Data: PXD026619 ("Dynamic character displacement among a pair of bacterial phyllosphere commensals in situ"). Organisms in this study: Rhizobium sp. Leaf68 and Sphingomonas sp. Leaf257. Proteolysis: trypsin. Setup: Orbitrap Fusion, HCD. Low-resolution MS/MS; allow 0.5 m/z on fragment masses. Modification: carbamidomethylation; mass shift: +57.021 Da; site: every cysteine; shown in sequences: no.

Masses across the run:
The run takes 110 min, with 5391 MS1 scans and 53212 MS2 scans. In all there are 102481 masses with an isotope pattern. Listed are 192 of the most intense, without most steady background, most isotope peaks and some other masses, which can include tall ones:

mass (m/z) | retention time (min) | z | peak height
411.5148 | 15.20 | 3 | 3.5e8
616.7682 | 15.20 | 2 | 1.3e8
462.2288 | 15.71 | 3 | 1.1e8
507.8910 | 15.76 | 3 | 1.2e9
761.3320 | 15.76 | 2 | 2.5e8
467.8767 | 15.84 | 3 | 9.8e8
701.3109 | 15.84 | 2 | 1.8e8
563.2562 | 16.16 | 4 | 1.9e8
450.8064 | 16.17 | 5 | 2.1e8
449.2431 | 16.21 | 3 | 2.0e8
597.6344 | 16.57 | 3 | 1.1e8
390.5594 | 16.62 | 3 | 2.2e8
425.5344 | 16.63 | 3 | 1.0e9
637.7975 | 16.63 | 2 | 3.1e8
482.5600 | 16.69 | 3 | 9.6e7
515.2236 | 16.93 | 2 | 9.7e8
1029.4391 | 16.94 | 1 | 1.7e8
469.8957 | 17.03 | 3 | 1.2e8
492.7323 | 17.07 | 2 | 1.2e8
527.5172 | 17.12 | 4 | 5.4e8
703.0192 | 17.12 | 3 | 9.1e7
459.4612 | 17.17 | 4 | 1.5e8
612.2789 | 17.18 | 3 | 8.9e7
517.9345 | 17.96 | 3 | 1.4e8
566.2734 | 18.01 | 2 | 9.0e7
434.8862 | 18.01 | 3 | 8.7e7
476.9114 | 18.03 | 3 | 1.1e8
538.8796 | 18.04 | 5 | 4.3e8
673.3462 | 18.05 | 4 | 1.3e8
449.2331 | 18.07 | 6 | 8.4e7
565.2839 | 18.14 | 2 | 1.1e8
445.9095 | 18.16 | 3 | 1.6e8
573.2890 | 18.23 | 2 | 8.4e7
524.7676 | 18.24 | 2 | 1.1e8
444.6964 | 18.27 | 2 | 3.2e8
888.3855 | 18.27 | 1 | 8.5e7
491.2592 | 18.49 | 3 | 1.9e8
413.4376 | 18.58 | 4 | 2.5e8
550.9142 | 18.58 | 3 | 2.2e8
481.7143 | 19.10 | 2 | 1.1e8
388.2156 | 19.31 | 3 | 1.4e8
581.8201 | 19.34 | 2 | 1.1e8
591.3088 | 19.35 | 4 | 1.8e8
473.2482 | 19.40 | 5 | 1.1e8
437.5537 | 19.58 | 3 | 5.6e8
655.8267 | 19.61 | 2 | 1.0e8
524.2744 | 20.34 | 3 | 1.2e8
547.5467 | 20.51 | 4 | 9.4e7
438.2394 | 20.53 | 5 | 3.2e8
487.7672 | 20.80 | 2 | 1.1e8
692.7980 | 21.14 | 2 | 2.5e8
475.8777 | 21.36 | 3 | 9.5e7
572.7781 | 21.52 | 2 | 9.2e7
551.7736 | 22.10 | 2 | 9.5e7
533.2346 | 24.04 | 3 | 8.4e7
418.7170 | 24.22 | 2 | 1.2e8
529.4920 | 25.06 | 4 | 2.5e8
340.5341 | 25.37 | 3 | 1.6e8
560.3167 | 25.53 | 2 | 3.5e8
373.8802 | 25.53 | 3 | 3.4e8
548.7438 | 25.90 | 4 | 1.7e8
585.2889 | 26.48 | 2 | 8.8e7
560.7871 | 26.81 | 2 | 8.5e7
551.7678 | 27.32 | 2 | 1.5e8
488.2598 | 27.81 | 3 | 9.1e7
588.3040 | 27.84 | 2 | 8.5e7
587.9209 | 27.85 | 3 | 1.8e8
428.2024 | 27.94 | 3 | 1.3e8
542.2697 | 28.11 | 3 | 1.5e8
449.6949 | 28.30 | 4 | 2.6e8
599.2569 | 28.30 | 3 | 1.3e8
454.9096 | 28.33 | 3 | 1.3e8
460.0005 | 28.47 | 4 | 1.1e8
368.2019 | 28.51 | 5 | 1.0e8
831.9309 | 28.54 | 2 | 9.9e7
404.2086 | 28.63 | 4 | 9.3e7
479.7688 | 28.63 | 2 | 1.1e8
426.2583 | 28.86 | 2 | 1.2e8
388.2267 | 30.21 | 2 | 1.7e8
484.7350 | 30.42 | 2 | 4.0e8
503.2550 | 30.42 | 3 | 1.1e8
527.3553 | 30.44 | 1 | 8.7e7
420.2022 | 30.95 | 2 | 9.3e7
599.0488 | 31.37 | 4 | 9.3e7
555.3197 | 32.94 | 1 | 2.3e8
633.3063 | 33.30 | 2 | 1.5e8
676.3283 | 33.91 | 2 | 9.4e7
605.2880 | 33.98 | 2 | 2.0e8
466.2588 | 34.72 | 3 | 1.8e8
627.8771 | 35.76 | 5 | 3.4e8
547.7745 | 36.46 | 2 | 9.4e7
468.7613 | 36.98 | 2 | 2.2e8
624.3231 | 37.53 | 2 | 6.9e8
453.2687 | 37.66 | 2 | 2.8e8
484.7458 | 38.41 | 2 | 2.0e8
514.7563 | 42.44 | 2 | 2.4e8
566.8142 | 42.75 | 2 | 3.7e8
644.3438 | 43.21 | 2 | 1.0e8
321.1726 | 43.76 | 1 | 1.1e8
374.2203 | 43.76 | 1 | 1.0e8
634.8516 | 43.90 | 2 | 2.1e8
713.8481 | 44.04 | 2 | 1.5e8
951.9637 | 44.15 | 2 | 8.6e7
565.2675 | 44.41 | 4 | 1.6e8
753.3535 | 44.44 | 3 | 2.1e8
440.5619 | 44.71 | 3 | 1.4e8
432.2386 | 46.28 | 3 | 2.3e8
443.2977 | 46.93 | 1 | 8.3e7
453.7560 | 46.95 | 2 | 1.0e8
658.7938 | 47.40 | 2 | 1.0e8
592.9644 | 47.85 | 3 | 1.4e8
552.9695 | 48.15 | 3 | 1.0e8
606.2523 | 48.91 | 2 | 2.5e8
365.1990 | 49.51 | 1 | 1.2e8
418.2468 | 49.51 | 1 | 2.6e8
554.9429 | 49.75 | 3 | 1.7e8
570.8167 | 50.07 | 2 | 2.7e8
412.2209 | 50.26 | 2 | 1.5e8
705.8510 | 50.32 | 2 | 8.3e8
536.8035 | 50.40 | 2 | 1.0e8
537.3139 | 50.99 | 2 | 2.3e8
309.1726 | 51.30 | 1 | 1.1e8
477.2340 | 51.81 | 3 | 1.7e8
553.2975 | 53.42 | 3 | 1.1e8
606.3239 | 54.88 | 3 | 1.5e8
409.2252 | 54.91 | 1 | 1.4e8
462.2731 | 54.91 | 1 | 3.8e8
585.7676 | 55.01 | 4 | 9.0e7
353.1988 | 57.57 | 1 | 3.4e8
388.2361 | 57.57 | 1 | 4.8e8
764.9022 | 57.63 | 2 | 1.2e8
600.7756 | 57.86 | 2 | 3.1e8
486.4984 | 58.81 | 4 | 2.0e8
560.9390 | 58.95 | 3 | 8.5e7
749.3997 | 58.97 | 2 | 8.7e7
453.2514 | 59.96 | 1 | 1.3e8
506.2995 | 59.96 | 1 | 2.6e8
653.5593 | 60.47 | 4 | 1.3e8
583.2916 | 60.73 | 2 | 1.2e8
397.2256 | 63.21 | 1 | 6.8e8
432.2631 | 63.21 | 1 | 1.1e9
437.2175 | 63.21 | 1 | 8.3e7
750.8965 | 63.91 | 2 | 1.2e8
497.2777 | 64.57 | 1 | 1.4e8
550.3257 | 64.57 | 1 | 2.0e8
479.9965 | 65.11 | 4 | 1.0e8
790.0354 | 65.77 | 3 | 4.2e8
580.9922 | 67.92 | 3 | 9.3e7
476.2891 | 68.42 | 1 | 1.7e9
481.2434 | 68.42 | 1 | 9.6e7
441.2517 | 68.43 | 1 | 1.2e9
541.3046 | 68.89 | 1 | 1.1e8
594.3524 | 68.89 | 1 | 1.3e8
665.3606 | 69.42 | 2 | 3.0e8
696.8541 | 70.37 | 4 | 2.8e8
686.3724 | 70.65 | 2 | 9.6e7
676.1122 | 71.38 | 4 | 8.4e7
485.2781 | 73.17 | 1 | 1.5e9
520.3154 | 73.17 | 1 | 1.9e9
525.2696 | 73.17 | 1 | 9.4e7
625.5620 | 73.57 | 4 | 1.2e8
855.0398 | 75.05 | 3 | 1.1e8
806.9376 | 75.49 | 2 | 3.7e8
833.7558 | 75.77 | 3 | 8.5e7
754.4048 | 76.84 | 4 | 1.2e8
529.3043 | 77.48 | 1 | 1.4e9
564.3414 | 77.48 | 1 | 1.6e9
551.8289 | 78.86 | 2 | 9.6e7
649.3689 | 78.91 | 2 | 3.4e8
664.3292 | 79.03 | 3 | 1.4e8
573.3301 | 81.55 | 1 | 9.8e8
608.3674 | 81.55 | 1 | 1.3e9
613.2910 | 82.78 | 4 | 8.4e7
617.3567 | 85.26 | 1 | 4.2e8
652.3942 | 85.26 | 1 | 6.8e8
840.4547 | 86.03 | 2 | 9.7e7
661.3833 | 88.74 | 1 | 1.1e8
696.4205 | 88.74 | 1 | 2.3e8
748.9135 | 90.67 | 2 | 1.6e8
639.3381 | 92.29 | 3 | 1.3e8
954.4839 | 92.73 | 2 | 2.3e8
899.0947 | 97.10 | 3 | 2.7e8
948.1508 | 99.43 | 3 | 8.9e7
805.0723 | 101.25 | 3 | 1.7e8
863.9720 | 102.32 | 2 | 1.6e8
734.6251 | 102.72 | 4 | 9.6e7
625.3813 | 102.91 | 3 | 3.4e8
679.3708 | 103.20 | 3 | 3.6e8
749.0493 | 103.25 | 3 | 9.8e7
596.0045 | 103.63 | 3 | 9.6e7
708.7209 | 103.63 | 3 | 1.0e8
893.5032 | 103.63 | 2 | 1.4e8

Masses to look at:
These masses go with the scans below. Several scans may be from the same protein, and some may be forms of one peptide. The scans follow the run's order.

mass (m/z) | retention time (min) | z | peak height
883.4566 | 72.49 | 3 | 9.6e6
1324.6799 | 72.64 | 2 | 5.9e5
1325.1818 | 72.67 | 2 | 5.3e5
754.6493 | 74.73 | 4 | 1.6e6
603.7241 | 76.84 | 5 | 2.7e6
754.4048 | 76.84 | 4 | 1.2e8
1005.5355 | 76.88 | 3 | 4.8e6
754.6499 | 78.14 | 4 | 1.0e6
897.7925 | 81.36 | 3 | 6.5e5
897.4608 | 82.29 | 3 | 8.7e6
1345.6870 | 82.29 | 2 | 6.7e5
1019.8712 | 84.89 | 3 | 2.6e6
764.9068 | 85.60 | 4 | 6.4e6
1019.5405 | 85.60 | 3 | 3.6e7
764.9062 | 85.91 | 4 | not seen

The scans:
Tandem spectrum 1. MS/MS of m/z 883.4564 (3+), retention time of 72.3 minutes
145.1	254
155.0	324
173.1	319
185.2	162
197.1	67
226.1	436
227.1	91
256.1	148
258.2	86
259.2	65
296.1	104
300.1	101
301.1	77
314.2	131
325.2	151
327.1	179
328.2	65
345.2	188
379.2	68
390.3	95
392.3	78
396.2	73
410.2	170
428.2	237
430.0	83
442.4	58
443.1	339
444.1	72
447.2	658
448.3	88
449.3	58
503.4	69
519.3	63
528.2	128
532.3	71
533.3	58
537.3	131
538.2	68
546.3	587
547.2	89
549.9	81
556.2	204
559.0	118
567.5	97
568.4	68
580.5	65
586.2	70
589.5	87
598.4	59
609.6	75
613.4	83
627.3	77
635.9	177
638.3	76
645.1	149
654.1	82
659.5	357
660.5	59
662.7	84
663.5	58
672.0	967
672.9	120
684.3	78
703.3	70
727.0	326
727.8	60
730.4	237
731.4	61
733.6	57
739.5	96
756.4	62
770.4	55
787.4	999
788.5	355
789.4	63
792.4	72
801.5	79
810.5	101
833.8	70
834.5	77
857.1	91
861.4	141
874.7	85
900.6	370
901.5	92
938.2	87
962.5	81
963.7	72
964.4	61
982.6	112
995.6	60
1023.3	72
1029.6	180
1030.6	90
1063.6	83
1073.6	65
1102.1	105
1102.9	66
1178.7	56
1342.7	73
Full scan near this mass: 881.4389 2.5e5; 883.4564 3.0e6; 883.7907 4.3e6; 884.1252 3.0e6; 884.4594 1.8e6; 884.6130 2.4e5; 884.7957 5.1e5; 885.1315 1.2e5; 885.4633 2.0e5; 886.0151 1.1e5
Peak labels: 390.3 y3 +NEK, 447.2 y4 +G, 546.3 y5 +V, 659.5 y6 +I, 730.4 y7 +A, 787.4 y8 +G, 900.6 y9 +L, 1029.6 y10 +E, 1342.7 y13 +PSE, 672.0 y13++, 938.2 y18++, 1023.3 y20++ +GI, 1073.6 y21++ +T, 173.1 b2 +AT, 345.2 b4 +AT, 982.6 b11, 1178.7 b13 +PV, 654.1 b14++ +Q, 810.5 b17++ +PSE, 995.6 b21++, 258.2 y2-H2O, 528.2 y5-H2O, 770.4 y8-NH3, 727.0 y14-H2O++, 155.0 b2-H2O, 226.1 b3-H2O, 327.1 b4-H2O, 428.2 b5-H2O, 756.4 b9-H2O, 645.1 b14-H2O++, 801.5 b17-H2O++, 145.1 a2, 1102.1 y22++ or b23++, 448.3 y4 isotope, 547.2 y5 isotope, 660.5 y6 isotope, 731.4 y7 isotope, 788.5 y8 isotope, 901.5 y9 isotope, 1030.6 y10 isotope
ID: ATATTGTGIHAPVQPSEELGAIVGNEK
Conf.: high, 99%
Could also be: -

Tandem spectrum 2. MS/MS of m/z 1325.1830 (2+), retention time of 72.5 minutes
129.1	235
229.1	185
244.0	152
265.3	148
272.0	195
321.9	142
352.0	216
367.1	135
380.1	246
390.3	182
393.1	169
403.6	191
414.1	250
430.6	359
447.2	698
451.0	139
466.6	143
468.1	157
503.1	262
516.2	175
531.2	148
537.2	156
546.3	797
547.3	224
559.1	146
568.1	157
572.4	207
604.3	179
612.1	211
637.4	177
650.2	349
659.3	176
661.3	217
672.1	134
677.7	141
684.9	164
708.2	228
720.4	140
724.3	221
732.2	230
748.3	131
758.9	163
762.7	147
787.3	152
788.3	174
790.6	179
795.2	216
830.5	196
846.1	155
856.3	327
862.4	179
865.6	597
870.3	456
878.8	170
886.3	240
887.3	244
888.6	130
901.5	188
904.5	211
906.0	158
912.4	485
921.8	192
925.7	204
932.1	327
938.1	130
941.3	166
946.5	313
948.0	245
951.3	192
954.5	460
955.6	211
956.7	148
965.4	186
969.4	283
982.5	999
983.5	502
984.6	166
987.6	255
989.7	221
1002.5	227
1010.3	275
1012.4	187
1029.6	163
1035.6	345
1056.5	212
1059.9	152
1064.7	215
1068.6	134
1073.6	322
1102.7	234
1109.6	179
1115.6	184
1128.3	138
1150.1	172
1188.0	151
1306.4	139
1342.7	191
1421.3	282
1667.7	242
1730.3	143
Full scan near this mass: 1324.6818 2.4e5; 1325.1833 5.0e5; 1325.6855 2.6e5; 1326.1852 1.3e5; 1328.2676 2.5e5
Peak labels: 390.3 y3 +NEK, 447.2 y4 +G, 546.3 y5 +V, 659.3 y6 +I, 787.3 y8 +GA, 1029.6 y10 +EL, 1342.7 y13 +PSE, 938.1 y18++, 1073.6 y21++ +TGI, 244.0 b3 +ATA, 503.1 b6 +TTG, 604.3 b7 +T, 661.3 b8 +G, 982.5 b11 +IHA, 129.1 y1-H2O, 954.5 a11, 547.3 y5 isotope, 983.5 b11 isotope
ID: ATATTGTGIHAPVQPSEELGAIVGNEK isolated at M+1
Conf.: high, 99%
Could also be: -

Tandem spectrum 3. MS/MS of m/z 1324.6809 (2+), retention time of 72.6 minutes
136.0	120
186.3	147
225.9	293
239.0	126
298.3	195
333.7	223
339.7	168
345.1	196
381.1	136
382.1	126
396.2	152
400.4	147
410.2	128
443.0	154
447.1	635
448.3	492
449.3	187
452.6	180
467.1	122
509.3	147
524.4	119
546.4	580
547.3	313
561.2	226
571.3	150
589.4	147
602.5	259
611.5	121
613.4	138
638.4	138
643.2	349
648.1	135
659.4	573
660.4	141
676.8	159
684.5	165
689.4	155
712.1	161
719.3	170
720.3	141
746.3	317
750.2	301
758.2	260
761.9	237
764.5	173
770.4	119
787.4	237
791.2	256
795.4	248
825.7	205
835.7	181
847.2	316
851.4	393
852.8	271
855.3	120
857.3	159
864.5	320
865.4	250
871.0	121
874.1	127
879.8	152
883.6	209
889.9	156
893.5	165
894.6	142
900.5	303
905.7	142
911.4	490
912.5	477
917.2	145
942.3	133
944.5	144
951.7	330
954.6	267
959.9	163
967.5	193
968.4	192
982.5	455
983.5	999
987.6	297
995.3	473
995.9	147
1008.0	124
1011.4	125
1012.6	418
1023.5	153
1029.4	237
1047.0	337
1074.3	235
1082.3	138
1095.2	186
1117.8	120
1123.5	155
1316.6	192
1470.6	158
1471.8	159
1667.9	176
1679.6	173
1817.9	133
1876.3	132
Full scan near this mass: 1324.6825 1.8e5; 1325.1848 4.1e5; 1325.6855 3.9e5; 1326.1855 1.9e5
Same neutral mass as scan 1, at another charge and at about the same time. The peaks in common include that scan's b4, b11, y4, y5, y6, y8, y9 and y10.
Peak labels: 447.1 y4, 546.4 y5 +V, 659.4 y6 +I, 787.4 y8 +GA, 900.5 y9 +L, 1029.4 y10 +E, 1470.6 y14, 345.1 b4, 911.4 b10, 982.5 b11 +A, 770.4 y8-NH3, 1012.6 y10-NH3, 746.3 a9 or b16++, 660.4 y6 isotope, 1471.8 y14 isotope
ID: ATATTGTGIHAPVQPSEELGAIVGNEK
Conf.: high, 99%
Could also be: -

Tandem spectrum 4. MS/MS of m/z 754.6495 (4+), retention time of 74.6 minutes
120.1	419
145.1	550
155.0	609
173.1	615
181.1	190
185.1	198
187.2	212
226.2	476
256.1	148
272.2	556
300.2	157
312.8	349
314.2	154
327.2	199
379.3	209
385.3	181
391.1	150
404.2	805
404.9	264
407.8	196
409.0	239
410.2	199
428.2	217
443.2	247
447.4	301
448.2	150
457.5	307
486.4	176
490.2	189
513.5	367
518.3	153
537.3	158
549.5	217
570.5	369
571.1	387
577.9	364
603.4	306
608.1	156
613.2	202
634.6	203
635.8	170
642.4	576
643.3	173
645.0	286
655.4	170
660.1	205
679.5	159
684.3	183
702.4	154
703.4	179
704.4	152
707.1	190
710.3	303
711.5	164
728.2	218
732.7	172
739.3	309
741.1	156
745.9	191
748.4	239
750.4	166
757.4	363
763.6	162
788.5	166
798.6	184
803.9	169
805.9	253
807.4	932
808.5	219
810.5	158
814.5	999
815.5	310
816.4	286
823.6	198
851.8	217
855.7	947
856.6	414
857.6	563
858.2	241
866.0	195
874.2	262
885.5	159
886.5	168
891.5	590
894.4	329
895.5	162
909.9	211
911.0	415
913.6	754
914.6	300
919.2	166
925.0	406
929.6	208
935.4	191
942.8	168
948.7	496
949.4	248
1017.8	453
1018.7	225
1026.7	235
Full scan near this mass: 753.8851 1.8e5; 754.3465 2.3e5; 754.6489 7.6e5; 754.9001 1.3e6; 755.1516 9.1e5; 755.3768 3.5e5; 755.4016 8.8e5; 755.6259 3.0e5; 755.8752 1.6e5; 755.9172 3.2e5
Against scan 1, this peptide measures about 367.22 Da heavier. The peaks in common include scan 1's b2 and b17++. Shifted by that mass, divided by the ion's charge: scan 1's y3 to 757.4 (y6 here), y4 to 814.5 (y7 here), y5 to 913.6 (y8 here), y6 to 1026.7 (y9 here), y13++ to 855.7 (y16++ here).
Peak labels: 272.2 y2 +PR, 385.3 y3 +L, 642.4 y5 +EK, 757.4 y6 +N(+0.98), 814.5 y7 +G, 913.6 y8 +V, 457.5 y8++, 1026.7 y9 +I, 549.5 y10++ +A, 577.9 y11++ +G, 763.6 y14++ +EEL, 807.4 y15++ +S, 855.7 y16++ +P, 1017.8 y19++ +PVQ, 857.6 y25+++, 891.5 y26+++ +T, 925.0 y27+++ +T, 948.7 y28+++ +A, 173.1 b2 +AT, 745.9 b16++, 810.5 b17++ +E, 226.2 b3-H2O, 327.2 b4-H2O, 428.2 b5-H2O, 145.1 a2, 750.4 precursor-H2O++++, 815.5 y7 isotope, 914.6 y8 isotope
ID: ATATTGTGIHAPVQPSEELGAIVGN(+0.98)EKLPR
Conf.: high, 98%
Could also be: -

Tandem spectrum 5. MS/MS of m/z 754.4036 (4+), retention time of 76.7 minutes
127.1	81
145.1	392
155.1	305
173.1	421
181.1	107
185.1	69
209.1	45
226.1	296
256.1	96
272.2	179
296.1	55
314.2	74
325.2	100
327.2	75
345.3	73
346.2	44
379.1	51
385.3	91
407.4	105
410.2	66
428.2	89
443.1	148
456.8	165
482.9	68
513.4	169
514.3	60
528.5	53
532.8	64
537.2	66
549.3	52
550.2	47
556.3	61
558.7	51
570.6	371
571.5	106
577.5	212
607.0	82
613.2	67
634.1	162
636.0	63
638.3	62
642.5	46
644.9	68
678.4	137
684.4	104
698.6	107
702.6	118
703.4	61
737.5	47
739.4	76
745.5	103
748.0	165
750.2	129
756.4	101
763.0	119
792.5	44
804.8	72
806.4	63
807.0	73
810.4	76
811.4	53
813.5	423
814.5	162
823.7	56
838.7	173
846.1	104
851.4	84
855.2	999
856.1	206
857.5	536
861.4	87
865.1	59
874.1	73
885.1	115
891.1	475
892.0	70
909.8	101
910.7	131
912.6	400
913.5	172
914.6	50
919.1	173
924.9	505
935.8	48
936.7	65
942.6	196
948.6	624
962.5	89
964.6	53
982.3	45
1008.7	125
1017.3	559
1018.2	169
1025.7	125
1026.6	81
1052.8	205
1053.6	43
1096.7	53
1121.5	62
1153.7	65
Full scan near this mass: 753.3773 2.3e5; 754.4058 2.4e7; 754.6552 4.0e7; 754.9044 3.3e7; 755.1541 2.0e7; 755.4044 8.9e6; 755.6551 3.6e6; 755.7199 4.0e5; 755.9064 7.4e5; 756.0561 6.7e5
Relative to scan 4, the neutral mass is about 0.98 Da lighter. Shared peaks include that scan's y5, y11++, y16++, y19++, y25+++, y26+++, y27+++ and y28+++.
Peak labels: 272.2 y2 +PR, 385.3 y3 +L, 513.4 y4 +K, 642.5 y5 +E, 756.4 y6 +N, 813.5 y7 +G, 407.4 y7++, 912.6 y8 +V, 1025.7 y9 +I, 1096.7 y10 +A, 1153.7 y11 +G, 577.5 y11++, 634.1 y12++ +L, 698.6 y13++ +E, 763.0 y14++ +E, 806.4 y15++ +S, 855.2 y16++ +P, 570.6 y16+++, 919.1 y17++ +Q, 1017.3 y19++ +PV, 678.4 y19+++, 1052.8 y20++ +A, 748.0 y21+++ +H, 857.5 y25+++, 891.1 y26+++ +T, 924.9 y27+++ +T, 948.6 y28+++ +A, 173.1 b2 +AT, 345.3 b4 +AT, 702.6 b15++, 810.4 b17++ +SE, 846.1 y16-H2O++, 155.1 b2-H2O, 226.1 b3-H2O, 327.2 b4-H2O, 428.2 b5-H2O, 964.6 b11-H2O, 145.1 a2, 750.2 precursor-H2O++++, 514.3 y4 isotope, 814.5 y7 isotope, 913.5 y8 isotope, 1026.6 y9 isotope
ID: ATATTGTGIHAPVQPSEELGAIVGNEKLPR
Conf.: high, 99%
Could also be: -

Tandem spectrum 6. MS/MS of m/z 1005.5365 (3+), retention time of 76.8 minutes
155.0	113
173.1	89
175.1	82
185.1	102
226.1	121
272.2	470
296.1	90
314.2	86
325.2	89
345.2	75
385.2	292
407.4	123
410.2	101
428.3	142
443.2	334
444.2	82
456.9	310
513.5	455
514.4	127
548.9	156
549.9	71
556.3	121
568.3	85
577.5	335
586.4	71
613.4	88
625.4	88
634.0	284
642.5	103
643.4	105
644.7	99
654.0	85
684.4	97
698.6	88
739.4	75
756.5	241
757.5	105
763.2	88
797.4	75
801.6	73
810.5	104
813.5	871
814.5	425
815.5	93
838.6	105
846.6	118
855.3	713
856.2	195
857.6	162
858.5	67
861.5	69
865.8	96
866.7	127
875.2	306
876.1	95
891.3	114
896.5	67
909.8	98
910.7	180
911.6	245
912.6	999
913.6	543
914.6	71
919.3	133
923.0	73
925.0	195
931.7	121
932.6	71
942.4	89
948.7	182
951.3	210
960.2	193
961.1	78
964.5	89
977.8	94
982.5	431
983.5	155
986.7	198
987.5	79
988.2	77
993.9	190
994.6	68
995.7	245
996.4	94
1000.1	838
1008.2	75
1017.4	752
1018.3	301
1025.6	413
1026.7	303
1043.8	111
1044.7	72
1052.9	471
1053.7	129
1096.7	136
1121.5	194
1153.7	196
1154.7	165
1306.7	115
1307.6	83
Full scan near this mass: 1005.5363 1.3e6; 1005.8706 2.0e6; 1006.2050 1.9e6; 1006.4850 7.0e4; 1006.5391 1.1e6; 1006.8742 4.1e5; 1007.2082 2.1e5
The same neutral mass as scan 5, at another charge and at about the same time. The peaks in common include scan 5's y11++, y12++, y13++, y14++, y16++, y17++, y19++ and y20++.
Peak labels: 175.1 y1 +R, 272.2 y2 +P, 385.2 y3 +L, 513.5 y4 +K, 642.5 y5 +E, 756.5 y6 +N, 813.5 y7 +G, 407.4 y7++, 912.6 y8 +V, 1025.6 y9 +I, 1096.7 y10 +A, 548.9 y10++, 1153.7 y11 +G, 577.5 y11++, 634.0 y12++ +L, 698.6 y13++ +E, 763.2 y14++ +E, 855.3 y16++ +PS, 919.3 y17++ +Q, 613.4 y17+++, 1017.4 y19++ +PV, 1052.9 y20++ +A, 173.1 b2 +AT, 345.2 b4 +AT, 911.6 b10, 982.5 b11 +A, 1306.7 b14 +PVQ, 654.0 b14++, 810.5 b17++ +PSE, 875.2 b18++ +E, 931.7 b19++ +L, 995.7 b21++ +GA, 739.4 y6-NH3, 797.4 y15-H2O++, 1008.2 y19-H2O++, 226.1 b3-H2O, 428.3 b5-H2O, 586.4 b7-H2O, 643.4 b8-H2O, 964.5 b11-H2O, 801.6 b17-H2O++, 986.7 b21-H2O++, 514.4 y4 isotope, 757.5 y6 isotope, 814.5 y7 isotope, 913.6 y8 isotope, 983.5 b11 isotope, 1026.7 y9 isotope, 1154.7 y11 isotope, 1307.6 b14 isotope
ID: ATATTGTGIHAPVQPSEELGAIVGNEKLPR
Conf.: high, 99%
Could also be: -

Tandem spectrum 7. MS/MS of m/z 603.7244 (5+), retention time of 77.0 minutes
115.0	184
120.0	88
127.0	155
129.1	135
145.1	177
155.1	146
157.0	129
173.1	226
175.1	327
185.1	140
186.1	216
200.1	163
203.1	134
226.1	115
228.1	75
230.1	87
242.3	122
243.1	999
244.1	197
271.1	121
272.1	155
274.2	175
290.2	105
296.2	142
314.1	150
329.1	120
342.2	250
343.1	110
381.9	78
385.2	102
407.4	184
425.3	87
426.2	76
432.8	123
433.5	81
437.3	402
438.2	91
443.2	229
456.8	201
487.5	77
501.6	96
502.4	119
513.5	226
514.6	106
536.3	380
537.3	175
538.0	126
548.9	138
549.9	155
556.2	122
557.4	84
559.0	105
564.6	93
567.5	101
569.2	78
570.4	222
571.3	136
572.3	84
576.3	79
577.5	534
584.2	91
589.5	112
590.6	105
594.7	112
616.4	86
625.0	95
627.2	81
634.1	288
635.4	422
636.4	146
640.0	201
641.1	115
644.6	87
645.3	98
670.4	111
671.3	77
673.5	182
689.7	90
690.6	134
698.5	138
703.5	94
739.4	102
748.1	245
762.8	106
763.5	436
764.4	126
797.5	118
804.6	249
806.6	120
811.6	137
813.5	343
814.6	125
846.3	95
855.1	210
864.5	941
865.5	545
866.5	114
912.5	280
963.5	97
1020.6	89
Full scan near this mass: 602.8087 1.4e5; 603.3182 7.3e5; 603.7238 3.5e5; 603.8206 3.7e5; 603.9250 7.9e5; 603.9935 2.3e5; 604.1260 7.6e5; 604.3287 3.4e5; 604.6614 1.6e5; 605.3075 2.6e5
Same neutral mass as scan 5, at another charge and at about the same time. Recurring here: that scan's b2, y2, y3, y7, y8, y11++, y15++ and y16++.
Peak labels: 175.1 y1 +R, 272.1 y2 +P, 385.2 y3 +L, 813.5 y7, 912.5 y8 +V, 577.5 y11++ +GAI, 806.6 y15++, 855.1 y16++ +P, 173.1 b2 +AT, 739.4 y6-NH3, 155.1 b2-H2O, 226.1 b3-H2O, 145.1 a2, 576.3 a7, 814.6 y7 isotope
ID: ATATTGTGIHAPVQPSEELGAIVGNEKLPR
Conf.: high, 99%
Could also be: -

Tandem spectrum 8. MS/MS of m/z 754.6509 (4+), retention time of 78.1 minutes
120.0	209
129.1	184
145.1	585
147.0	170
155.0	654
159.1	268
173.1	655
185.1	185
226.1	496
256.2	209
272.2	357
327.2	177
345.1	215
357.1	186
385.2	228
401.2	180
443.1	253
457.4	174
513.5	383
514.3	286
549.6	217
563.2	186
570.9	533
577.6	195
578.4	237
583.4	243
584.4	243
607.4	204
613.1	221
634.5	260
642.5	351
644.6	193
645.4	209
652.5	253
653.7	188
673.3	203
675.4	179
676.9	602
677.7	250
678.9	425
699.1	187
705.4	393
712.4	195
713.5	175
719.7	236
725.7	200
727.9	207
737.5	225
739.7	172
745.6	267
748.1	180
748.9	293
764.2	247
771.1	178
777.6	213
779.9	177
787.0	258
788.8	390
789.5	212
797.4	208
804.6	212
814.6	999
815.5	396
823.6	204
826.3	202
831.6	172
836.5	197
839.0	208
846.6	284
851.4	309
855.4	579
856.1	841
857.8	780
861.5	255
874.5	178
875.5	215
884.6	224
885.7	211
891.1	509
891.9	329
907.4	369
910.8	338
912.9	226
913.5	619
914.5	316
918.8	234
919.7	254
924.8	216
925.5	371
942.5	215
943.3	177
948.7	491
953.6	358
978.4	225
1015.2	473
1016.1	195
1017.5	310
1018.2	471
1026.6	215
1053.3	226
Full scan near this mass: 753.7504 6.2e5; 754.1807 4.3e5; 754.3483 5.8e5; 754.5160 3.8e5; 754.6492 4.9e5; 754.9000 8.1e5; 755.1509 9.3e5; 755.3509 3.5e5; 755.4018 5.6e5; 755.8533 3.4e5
The same precursor as scan 4, but 3 min later. Recurring here: that scan's y5, y7, y8, y9, y16++, y19++, y25+++ and y28+++.
Peak labels: 272.2 y2 +PR, 385.2 y3 +L, 513.5 y4 +K, 642.5 y5 +E, 814.6 y7 +GN(+0.98), 913.5 y8 +V, 1026.6 y9 +I, 855.4 y16++, 570.9 y16+++, 919.7 y17++ +Q, 1017.5 y19++ +PV, 678.9 y19+++, 1053.3 y20++ +A, 857.8 y25+++, 948.7 y28+++ +ATT, 173.1 b2 +AT, 345.1 b4 +AT, 327.2 b4-H2O, 145.1 a2, 815.5 y7 isotope, 914.5 y8 isotope
ID: ATATTGTGIHAPVQPSEELGAIVGN(+0.98)EKLPR
Conf.: fairly high, 95%
Could also be: -

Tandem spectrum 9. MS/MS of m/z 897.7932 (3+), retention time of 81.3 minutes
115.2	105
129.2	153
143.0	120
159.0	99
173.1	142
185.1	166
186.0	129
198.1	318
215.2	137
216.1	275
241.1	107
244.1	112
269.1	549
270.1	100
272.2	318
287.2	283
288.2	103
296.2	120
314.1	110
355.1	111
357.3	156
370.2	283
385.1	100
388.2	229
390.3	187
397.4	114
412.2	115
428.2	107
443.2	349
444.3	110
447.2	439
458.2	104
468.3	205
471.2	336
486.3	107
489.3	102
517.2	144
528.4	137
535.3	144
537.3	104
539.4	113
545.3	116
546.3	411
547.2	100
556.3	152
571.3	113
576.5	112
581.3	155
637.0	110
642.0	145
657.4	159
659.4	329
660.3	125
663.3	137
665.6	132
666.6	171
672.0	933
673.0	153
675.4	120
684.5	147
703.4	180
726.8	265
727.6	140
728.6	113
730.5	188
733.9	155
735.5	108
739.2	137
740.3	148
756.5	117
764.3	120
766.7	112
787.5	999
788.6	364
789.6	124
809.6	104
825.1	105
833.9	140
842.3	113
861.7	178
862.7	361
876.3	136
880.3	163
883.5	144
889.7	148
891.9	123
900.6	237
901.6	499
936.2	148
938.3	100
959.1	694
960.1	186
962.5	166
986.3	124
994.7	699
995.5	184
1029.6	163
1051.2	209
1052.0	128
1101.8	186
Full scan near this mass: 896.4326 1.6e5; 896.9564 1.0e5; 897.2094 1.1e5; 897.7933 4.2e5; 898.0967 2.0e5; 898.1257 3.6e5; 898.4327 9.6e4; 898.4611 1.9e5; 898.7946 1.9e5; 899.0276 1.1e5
Relative to scan 1, this peptide measures about 43.01 Da heavier. The peaks in common include scan 1's y4, y6, y7, y8, y9, y10, y13++ and y18++. Shifted by that mass, divided by the ion's charge: that scan's b2 to 216.1, b4 to 388.2, b14++ to 675.4.
Peak labels: 390.3 y3 +NEK, 447.2 y4 +G, 659.4 y6 +IV, 730.5 y7 +A, 787.5 y8 +G, 900.6 y9 +L, 1029.6 y10 +E, 672.0 y13++ +PSE, 938.3 y18++, 994.7 y19++ +I, 216.1 b2 +(+43.01)-AT, 287.2 b3 +A, 388.2 b4 +T, 489.3 b5 +T, 675.4 b14++, 129.2 y1-H2O, 883.5 y9-NH3, 198.1 b2-H2O, 269.1 b3-H2O, 370.2 b4-H2O, 471.2 b5-H2O, 546.3 y5 or b6, 660.3 y6 isotope, 788.6 y8 isotope
ID: (+43.01)-ATATTGTGIHAPVQPSEELGAIVGNEK
Conf.: fairly high, 90%
Could also be: -

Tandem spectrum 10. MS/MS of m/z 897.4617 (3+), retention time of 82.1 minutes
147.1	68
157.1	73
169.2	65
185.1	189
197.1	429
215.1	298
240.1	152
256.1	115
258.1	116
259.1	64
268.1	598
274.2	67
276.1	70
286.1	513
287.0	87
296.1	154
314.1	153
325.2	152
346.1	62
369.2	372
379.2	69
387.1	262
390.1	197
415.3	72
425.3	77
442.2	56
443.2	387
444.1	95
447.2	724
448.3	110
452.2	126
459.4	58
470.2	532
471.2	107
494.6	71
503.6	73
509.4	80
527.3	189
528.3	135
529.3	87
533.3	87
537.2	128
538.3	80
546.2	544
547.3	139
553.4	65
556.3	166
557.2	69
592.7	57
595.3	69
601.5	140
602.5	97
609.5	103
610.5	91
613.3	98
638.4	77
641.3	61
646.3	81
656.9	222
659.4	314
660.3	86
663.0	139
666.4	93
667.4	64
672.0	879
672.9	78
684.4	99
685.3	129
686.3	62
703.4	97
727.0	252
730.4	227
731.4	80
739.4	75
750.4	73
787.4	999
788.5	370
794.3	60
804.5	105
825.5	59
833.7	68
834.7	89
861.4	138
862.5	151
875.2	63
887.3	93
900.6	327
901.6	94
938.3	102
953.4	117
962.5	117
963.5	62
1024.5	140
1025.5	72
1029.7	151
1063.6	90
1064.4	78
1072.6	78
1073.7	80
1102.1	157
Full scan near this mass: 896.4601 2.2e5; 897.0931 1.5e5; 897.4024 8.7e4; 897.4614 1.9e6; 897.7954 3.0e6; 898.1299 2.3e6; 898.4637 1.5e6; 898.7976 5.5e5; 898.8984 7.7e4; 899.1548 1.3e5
Relative to scan 1, the neutral mass is about 42.02 Da heavier. The peaks in common include scan 1's y5, y6, y7, y8, y9, y10, y13++ and y18++. Shifted by that mass: that scan's b2 to 215.1, b4 to 387.1, b11 to 1024.5.
Peak labels: 147.1 y1 +K, 276.1 y2 +E, 390.1 y3 +N, 447.2 y4 +G, 546.2 y5 +V, 659.4 y6 +I, 730.4 y7 +A, 787.4 y8 +G, 900.6 y9 +L, 1029.7 y10 +E, 672.0 y13++ +PSE, 938.3 y18++, 1102.1 y22++, 215.1 b2 +(+42.01)-AT, 286.1 b3 +A, 387.1 b4 +T, 646.3 b7 +TGT, 703.4 b8 +G, 953.4 b10 +IH, 1024.5 b11 +A, 641.3 y6-H2O, 197.1 b2-H2O, 268.1 b3-H2O, 369.2 b4-H2O, 470.2 b5-H2O, 527.3 b6-H2O, 685.3 b8-H2O, 258.1 a3 or y2-H2O, 448.3 y4 isotope, 471.2 b5-H2O isotope, 547.3 y5 isotope, 660.3 y6 isotope, 686.3 b8-H2O isotope, 731.4 y7 isotope, 788.5 y8 isotope, 901.6 y9 isotope, 1025.5 b11 isotope
ID: (+42.01)-ATATTGTGIHAPVQPSEELGAIVGNEK
Conf.: high, 99%
Could also be: -

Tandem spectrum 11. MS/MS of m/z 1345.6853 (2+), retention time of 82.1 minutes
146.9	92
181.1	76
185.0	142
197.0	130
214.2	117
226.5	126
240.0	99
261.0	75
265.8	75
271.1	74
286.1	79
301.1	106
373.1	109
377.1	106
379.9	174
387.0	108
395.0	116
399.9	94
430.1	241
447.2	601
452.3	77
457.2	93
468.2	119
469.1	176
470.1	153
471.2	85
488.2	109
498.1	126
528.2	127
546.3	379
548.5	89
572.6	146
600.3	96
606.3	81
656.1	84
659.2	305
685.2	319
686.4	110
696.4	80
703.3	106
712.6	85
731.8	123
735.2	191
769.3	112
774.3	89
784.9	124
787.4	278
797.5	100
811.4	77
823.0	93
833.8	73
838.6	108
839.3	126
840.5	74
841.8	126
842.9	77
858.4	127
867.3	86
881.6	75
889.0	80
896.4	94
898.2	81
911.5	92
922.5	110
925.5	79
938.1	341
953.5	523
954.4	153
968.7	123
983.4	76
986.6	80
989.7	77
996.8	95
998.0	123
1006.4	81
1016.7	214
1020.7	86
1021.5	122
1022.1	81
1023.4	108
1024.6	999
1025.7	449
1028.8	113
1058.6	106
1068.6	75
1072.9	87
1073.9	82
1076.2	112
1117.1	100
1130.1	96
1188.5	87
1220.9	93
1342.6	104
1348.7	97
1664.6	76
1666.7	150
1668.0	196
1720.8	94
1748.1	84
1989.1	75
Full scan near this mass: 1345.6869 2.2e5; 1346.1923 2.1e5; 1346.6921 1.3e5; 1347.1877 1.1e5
Same neutral mass as scan 10, at another charge and at about the same time. Recurring here: that scan's b10, b11, y1, y4, y5, y6, y8 and y18++.
Peak labels: 146.9 y1 +K, 447.2 y4 +GNE, 546.3 y5 +V, 659.2 y6 +I, 787.4 y8 +GA, 1342.6 y13, 1666.7 y16 +PVQ, 833.8 y16++, 938.1 y18++ +HA, 286.1 b3 +(+42.01)-ATA, 387.0 b4 +T, 488.2 b5 +T, 703.3 b8 +GTG, 953.5 b10 +IH, 1024.6 b11 +A, 1348.7 b14 +PVQ, 1016.7 b21++, 373.1 y3-NH3, 430.1 y4-NH3, 769.3 y8-H2O, 197.0 b2-H2O, 685.2 b8-H2O, 1006.4 b11-H2O, 925.5 a10, 528.2 y5-H2O or b6-NH3, 686.4 b8-H2O isotope, 954.4 b10 isotope, 1025.7 b11 isotope
ID: (+42.01)-ATATTGTGIHAPVQPSEELGAIVGNEK
Conf.: high, 99%
Could also be: -

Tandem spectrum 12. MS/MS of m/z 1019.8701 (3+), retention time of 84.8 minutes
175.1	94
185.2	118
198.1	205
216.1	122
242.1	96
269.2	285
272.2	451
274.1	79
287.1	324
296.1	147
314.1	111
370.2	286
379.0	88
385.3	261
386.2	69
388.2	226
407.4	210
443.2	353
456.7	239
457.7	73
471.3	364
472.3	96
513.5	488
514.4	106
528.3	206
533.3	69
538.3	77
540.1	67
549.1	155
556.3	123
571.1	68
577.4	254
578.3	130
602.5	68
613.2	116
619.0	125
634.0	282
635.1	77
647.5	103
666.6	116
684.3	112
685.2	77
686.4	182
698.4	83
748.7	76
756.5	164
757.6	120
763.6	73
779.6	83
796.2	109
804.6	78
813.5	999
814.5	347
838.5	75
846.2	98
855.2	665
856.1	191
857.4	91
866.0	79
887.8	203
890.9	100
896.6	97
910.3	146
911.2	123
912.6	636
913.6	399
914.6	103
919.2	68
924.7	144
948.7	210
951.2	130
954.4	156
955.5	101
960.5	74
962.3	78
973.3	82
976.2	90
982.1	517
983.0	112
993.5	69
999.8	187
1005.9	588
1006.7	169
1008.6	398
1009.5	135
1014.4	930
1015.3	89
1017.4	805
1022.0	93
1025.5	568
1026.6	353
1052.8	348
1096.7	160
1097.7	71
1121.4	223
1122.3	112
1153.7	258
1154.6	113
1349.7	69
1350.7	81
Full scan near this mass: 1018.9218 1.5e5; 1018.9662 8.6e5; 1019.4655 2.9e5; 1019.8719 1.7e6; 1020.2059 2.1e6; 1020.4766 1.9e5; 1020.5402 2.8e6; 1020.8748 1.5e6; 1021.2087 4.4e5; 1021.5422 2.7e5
Against scan 6, the neutral mass is about 43.00 Da heavier. Recurring here: that scan's y10++, y11, y11++, y12++, y13++, y16++, y17++ and y20++. Moved by the same mass, divided by the ion's charge: that scan's b2 to 216.1, b4 to 388.2, b10 to 954.4, b14 to 1349.7, b18++ to 896.6.
Peak labels: 175.1 y1 +R, 272.2 y2 +P, 385.3 y3 +L, 756.5 y6 +NEK, 813.5 y7 +G, 407.4 y7++, 912.6 y8 +V, 1096.7 y10 +AI, 549.1 y10++, 1153.7 y11 +G, 577.4 y11++, 634.0 y12++ +L, 698.4 y13++ +E, 538.3 y15+++ +SE, 855.2 y16++ +P, 919.2 y17++ +Q, 1052.8 y20++ +APV, 1121.4 y21++ +H, 804.6 y23+++ +GI, 216.1 b2 +(+43.01)-AT, 287.1 b3 +A, 388.2 b4 +T, 954.4 b10, 1349.7 b14, 896.6 b18++, 846.2 y16-H2O++, 198.1 b2-H2O, 269.2 b3-H2O, 370.2 b4-H2O, 471.3 b5-H2O, 528.3 b6-H2O, 686.4 b8-H2O, 1017.4 y19++ or b21++, 1025.5 b11 or y9, 386.2 y3 isotope, 472.3 b5-H2O isotope, 814.5 y7 isotope, 913.6 y8 isotope, 955.5 b10 isotope, 1097.7 y10 isotope, 1154.6 y11 isotope
ID: (+43.01)-ATATTGTGIHAPVQPSEELGAIVGNEKLPR
Conf.: fairly high, 85%
Could also be: -

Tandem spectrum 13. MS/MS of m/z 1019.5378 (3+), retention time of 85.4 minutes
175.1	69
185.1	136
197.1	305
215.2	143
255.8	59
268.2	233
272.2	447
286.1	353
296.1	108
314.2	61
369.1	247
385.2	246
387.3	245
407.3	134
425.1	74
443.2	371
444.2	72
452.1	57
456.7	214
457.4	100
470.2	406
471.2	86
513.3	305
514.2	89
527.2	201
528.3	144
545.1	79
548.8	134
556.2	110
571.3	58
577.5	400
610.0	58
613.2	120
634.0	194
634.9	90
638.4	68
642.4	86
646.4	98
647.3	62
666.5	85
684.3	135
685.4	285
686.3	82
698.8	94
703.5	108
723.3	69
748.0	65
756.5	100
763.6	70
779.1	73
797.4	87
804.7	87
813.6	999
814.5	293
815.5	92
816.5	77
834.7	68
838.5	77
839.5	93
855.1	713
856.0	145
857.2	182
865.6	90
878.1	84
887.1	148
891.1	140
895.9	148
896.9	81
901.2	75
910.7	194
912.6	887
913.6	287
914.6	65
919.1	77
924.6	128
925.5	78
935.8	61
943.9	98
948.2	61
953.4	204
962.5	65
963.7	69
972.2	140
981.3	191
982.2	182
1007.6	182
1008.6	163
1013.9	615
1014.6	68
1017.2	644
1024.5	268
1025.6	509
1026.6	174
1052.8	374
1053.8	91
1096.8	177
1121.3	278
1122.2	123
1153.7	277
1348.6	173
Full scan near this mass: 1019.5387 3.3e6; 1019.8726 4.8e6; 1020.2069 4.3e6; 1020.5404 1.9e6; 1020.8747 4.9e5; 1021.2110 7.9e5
Against scan 6, the neutral mass is about 42.00 Da heavier. The peaks in common include that scan's y10++, y11, y11++, y12++, y16++, y17++, y19++ and y20++. Moved by the same mass: scan 6's b2 to 215.2, b4 to 387.3, b10 to 953.4, b11 to 1024.5, b14 to 1348.6.
Peak labels: 175.1 y1 +R, 272.2 y2 +P, 385.2 y3 +L, 513.3 y4 +K, 642.4 y5 +E, 756.5 y6 +N, 813.6 y7 +G, 407.3 y7++, 912.6 y8 +V, 456.7 y8++, 1025.6 y9 +I, 1096.8 y10 +A, 548.8 y10++, 1153.7 y11 +G, 577.5 y11++, 634.0 y12++ +L, 855.1 y16++, 919.1 y17++ +Q, 1017.2 y19++ +PV, 1052.8 y20++ +A, 1121.3 y21++ +H, 804.7 y23+++ +GI, 948.2 y28+++, 215.2 b2 +(+42.01)-AT, 286.1 b3 +A, 387.3 b4 +T, 545.1 b6 +TG, 646.4 b7 +T, 953.4 b10 +GIH, 1024.5 b11 +A, 1348.6 b14 +PVQ, 723.3 b15++ +P, 895.9 b18++ +SEE, 197.1 b2-H2O, 268.2 b3-H2O, 369.1 b4-H2O, 470.2 b5-H2O, 527.2 b6-H2O, 685.4 b8-H2O, 887.1 b18-H2O++, 1007.6 b21-H2O++ or y9-H2O, 1013.9 precursor-H2O+++, 471.2 b5-H2O isotope, 514.2 y4 isotope, 686.3 b8-H2O isotope, 814.5 y7 isotope, 913.6 y8 isotope, 1026.6 y9 isotope
ID: (+42.01)-ATATTGTGIHAPVQPSEELGAIVGNEKLPR
Conf.: high, 99%
Could also be: -

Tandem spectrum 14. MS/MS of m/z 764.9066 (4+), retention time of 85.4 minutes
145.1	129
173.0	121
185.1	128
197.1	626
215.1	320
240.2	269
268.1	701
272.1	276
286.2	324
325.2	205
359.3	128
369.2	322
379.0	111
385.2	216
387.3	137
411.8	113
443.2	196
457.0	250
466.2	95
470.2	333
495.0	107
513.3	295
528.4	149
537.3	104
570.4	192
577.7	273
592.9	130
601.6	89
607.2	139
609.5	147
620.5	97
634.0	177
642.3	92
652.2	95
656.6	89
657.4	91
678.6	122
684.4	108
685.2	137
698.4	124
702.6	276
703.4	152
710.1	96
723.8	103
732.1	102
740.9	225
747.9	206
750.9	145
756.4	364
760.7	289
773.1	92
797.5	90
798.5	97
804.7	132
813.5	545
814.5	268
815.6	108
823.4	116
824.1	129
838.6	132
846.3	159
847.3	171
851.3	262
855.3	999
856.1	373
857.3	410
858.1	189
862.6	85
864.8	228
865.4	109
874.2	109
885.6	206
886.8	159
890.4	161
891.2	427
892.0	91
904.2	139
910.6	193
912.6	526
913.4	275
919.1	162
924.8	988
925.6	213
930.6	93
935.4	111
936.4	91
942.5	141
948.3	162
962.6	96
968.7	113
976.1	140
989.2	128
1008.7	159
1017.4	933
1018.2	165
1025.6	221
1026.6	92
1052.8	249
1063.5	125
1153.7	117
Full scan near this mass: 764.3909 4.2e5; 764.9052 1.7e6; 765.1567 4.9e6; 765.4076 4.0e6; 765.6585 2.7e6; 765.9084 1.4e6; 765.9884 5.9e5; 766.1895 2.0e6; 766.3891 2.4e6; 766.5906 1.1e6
The same neutral mass as scan 13, in a different charge state and at about the same time. Shared peaks include that scan's y7, y8, y9, y11, y16++, y17++, y19++ and y20++.
Peak labels: 272.1 y2 +PR, 385.2 y3 +L, 642.3 y5 +EK, 756.4 y6 +N, 813.5 y7 +G, 912.6 y8 +V, 1025.6 y9 +I, 1153.7 y11 +GA, 855.3 y16++, 919.1 y17++ +Q, 968.7 y18++ +V, 1017.4 y19++ +P, 1052.8 y20++ +A, 857.3 y25+++, 891.2 y26+++ +T, 924.8 y27+++ +T, 215.1 b2 +(+42.01)-AT, 286.2 b3 +A, 387.3 b4 +T, 197.1 b2-H2O, 268.1 b3-H2O, 369.2 b4-H2O, 470.2 b5-H2O, 513.3 y4 or y9++, 814.5 y7 isotope, 913.4 y8 isotope, 1026.6 y9 isotope
ID: (+42.01)-ATATTGTGIHAPVQPSEELGAIVGNEKLPR
Conf.: high, 99%
Could also be: -

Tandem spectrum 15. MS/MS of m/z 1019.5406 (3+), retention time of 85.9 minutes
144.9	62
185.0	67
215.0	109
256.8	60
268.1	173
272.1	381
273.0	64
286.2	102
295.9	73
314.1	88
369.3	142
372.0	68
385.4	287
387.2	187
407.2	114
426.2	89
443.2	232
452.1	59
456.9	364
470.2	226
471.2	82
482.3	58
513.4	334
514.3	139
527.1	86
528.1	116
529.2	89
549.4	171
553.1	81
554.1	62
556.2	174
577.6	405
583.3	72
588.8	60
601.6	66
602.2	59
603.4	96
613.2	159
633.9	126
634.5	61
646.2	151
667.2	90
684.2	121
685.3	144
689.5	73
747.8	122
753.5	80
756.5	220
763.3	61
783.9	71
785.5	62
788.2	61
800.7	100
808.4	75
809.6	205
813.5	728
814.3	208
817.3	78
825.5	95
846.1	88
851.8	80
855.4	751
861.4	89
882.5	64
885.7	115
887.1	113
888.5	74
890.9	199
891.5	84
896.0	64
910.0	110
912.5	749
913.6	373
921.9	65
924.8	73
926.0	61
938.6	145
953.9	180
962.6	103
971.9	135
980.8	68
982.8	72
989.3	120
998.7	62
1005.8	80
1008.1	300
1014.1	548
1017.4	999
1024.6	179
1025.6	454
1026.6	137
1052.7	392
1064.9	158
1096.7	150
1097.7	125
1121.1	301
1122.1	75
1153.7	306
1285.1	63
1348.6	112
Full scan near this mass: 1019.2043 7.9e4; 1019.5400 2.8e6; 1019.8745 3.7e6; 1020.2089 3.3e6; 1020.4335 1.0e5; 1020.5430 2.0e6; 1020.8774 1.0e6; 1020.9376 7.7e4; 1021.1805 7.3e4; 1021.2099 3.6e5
Same neutral mass as scan 14, at another charge and at about the same time. Recurring here: scan 14's y6, y7, y8, y9, y11, y16++, y19++ and y20++.
Peak labels: 272.1 y2 +PR, 385.4 y3 +L, 513.4 y4 +K, 756.5 y6 +NE, 813.5 y7 +G, 912.5 y8 +V, 456.9 y8++, 1025.6 y9 +I, 1096.7 y10 +A, 1153.7 y11 +G, 577.6 y11++, 633.9 y12++ +L, 855.4 y16++, 613.2 y17+++ +Q, 1017.4 y19++ +PV, 1052.7 y20++ +A, 1121.1 y21++ +H, 747.8 y21+++, 785.5 y22+++ +I, 1285.1 y25++ +GTG, 215.0 b2 +(+42.01)-AT, 286.2 b3 +A, 387.2 b4 +T, 1024.6 b11, 1348.6 b14 +PVQ, 896.0 b18++, 846.1 y16-H2O++, 910.0 y17-H2O++, 268.1 b3-H2O, 470.2 b5-H2O, 685.3 b8-H2O, 887.1 b18-H2O++, 646.2 b7 or y18+++, 471.2 b5-H2O isotope, 514.3 y4 isotope, 814.3 y7 isotope, 913.6 y8 isotope, 1026.6 y9 isotope, 1097.7 y10 isotope
ID: (+42.01)-ATATTGTGIHAPVQPSEELGAIVGNEKLPR
Conf.: high, 99%
Could also be: -

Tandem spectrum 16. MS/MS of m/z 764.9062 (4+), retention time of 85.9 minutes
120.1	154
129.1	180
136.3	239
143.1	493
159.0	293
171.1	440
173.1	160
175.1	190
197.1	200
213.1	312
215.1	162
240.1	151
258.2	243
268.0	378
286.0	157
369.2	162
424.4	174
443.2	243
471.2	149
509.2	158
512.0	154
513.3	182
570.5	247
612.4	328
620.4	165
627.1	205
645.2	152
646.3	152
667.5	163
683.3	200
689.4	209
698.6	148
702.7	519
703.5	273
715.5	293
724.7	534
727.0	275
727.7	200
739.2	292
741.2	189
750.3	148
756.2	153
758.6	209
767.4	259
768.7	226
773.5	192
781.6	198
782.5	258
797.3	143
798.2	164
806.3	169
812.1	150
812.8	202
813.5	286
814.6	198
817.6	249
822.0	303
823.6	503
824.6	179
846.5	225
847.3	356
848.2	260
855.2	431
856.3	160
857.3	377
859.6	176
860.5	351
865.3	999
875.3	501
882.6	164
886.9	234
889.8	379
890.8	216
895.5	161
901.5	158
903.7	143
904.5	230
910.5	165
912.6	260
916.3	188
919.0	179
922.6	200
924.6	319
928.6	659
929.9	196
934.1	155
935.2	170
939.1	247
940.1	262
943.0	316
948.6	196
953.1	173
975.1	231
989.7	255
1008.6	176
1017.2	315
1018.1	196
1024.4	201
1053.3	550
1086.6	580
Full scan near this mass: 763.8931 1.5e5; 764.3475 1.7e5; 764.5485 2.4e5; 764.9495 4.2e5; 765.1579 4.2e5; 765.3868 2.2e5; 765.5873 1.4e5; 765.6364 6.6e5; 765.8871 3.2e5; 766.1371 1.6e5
Same precursor as scan 14 and at about the same time. Shared peaks include that scan's b3, y7, y8, y16++, y17++, y19++, y25+++ and y27+++.
Peak labels: 175.1 y1 +R, 513.3 y4 +KLP, 813.5 y7 +GNE, 912.6 y8 +V, 855.2 y16++, 919.0 y17++ +Q, 1017.2 y19++ +PV, 857.3 y25+++, 924.6 y27+++ +TT, 215.1 b2 +(+42.01)-AT, 286.0 b3 +A, 1024.4 b11, 369.2 b4-H2O, 258.2 a3, 646.3 b7 or y18+++
ID: (+42.01)-ATATTGTGIHAPVQPSEELGAIVGNEKLPR
Conf.: high, 99%
Could also be: -

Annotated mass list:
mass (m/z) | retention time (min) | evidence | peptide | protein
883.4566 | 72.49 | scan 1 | ATATTGTGIHAPVQPSEELGAIVGNEK | DM2 domain-containing protein (A0A147JBK9)
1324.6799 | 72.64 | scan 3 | ATATTGTGIHAPVQPSEELGAIVGNEK | DM2 domain-containing protein (A0A147JBK9)
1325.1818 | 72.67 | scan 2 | ATATTGTGIHAPVQPSEELGAIVGNEK isolated at M+1 | DM2 domain-containing protein (A0A147JBK9)
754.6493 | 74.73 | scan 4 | ATATTGTGIHAPVQPSEELGAIVGN(+0.98)EKLPR | DM2 domain-containing protein (A0A147JBK9)
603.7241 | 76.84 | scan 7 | ATATTGTGIHAPVQPSEELGAIVGNEKLPR | DM2 domain-containing protein (A0A147JBK9)
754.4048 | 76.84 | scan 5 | ATATTGTGIHAPVQPSEELGAIVGNEKLPR | DM2 domain-containing protein (A0A147JBK9)
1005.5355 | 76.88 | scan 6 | ATATTGTGIHAPVQPSEELGAIVGNEKLPR | DM2 domain-containing protein (A0A147JBK9)
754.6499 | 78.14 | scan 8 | ATATTGTGIHAPVQPSEELGAIVGN(+0.98)EKLPR | DM2 domain-containing protein (A0A147JBK9)
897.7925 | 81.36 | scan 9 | (+43.01)-ATATTGTGIHAPVQPSEELGAIVGNEK | DM2 domain-containing protein (A0A147JBK9)
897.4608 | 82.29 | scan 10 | (+42.01)-ATATTGTGIHAPVQPSEELGAIVGNEK | DM2 domain-containing protein (A0A147JBK9)
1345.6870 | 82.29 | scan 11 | (+42.01)-ATATTGTGIHAPVQPSEELGAIVGNEK | DM2 domain-containing protein (A0A147JBK9)
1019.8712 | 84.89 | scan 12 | (+43.01)-ATATTGTGIHAPVQPSEELGAIVGNEKLPR | DM2 domain-containing protein (A0A147JBK9)
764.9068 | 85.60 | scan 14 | (+42.01)-ATATTGTGIHAPVQPSEELGAIVGNEKLPR | DM2 domain-containing protein (A0A147JBK9)
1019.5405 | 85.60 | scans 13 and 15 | (+42.01)-ATATTGTGIHAPVQPSEELGAIVGNEKLPR | DM2 domain-containing protein (A0A147JBK9)
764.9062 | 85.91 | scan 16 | (+42.01)-ATATTGTGIHAPVQPSEELGAIVGNEKLPR | DM2 domain-containing protein (A0A147JBK9)

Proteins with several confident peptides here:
- Scans 1, 2, 3, 4, 5, 6, 7, 8, 9, 10, 11, 12, 13, 14, 15 and 16: 2 peptides of DM2 domain-containing protein (HKX05_07450, A0A147JBK9, Sphingomonas sanguinis). These scans cover residues 2-31 of its 86 residues.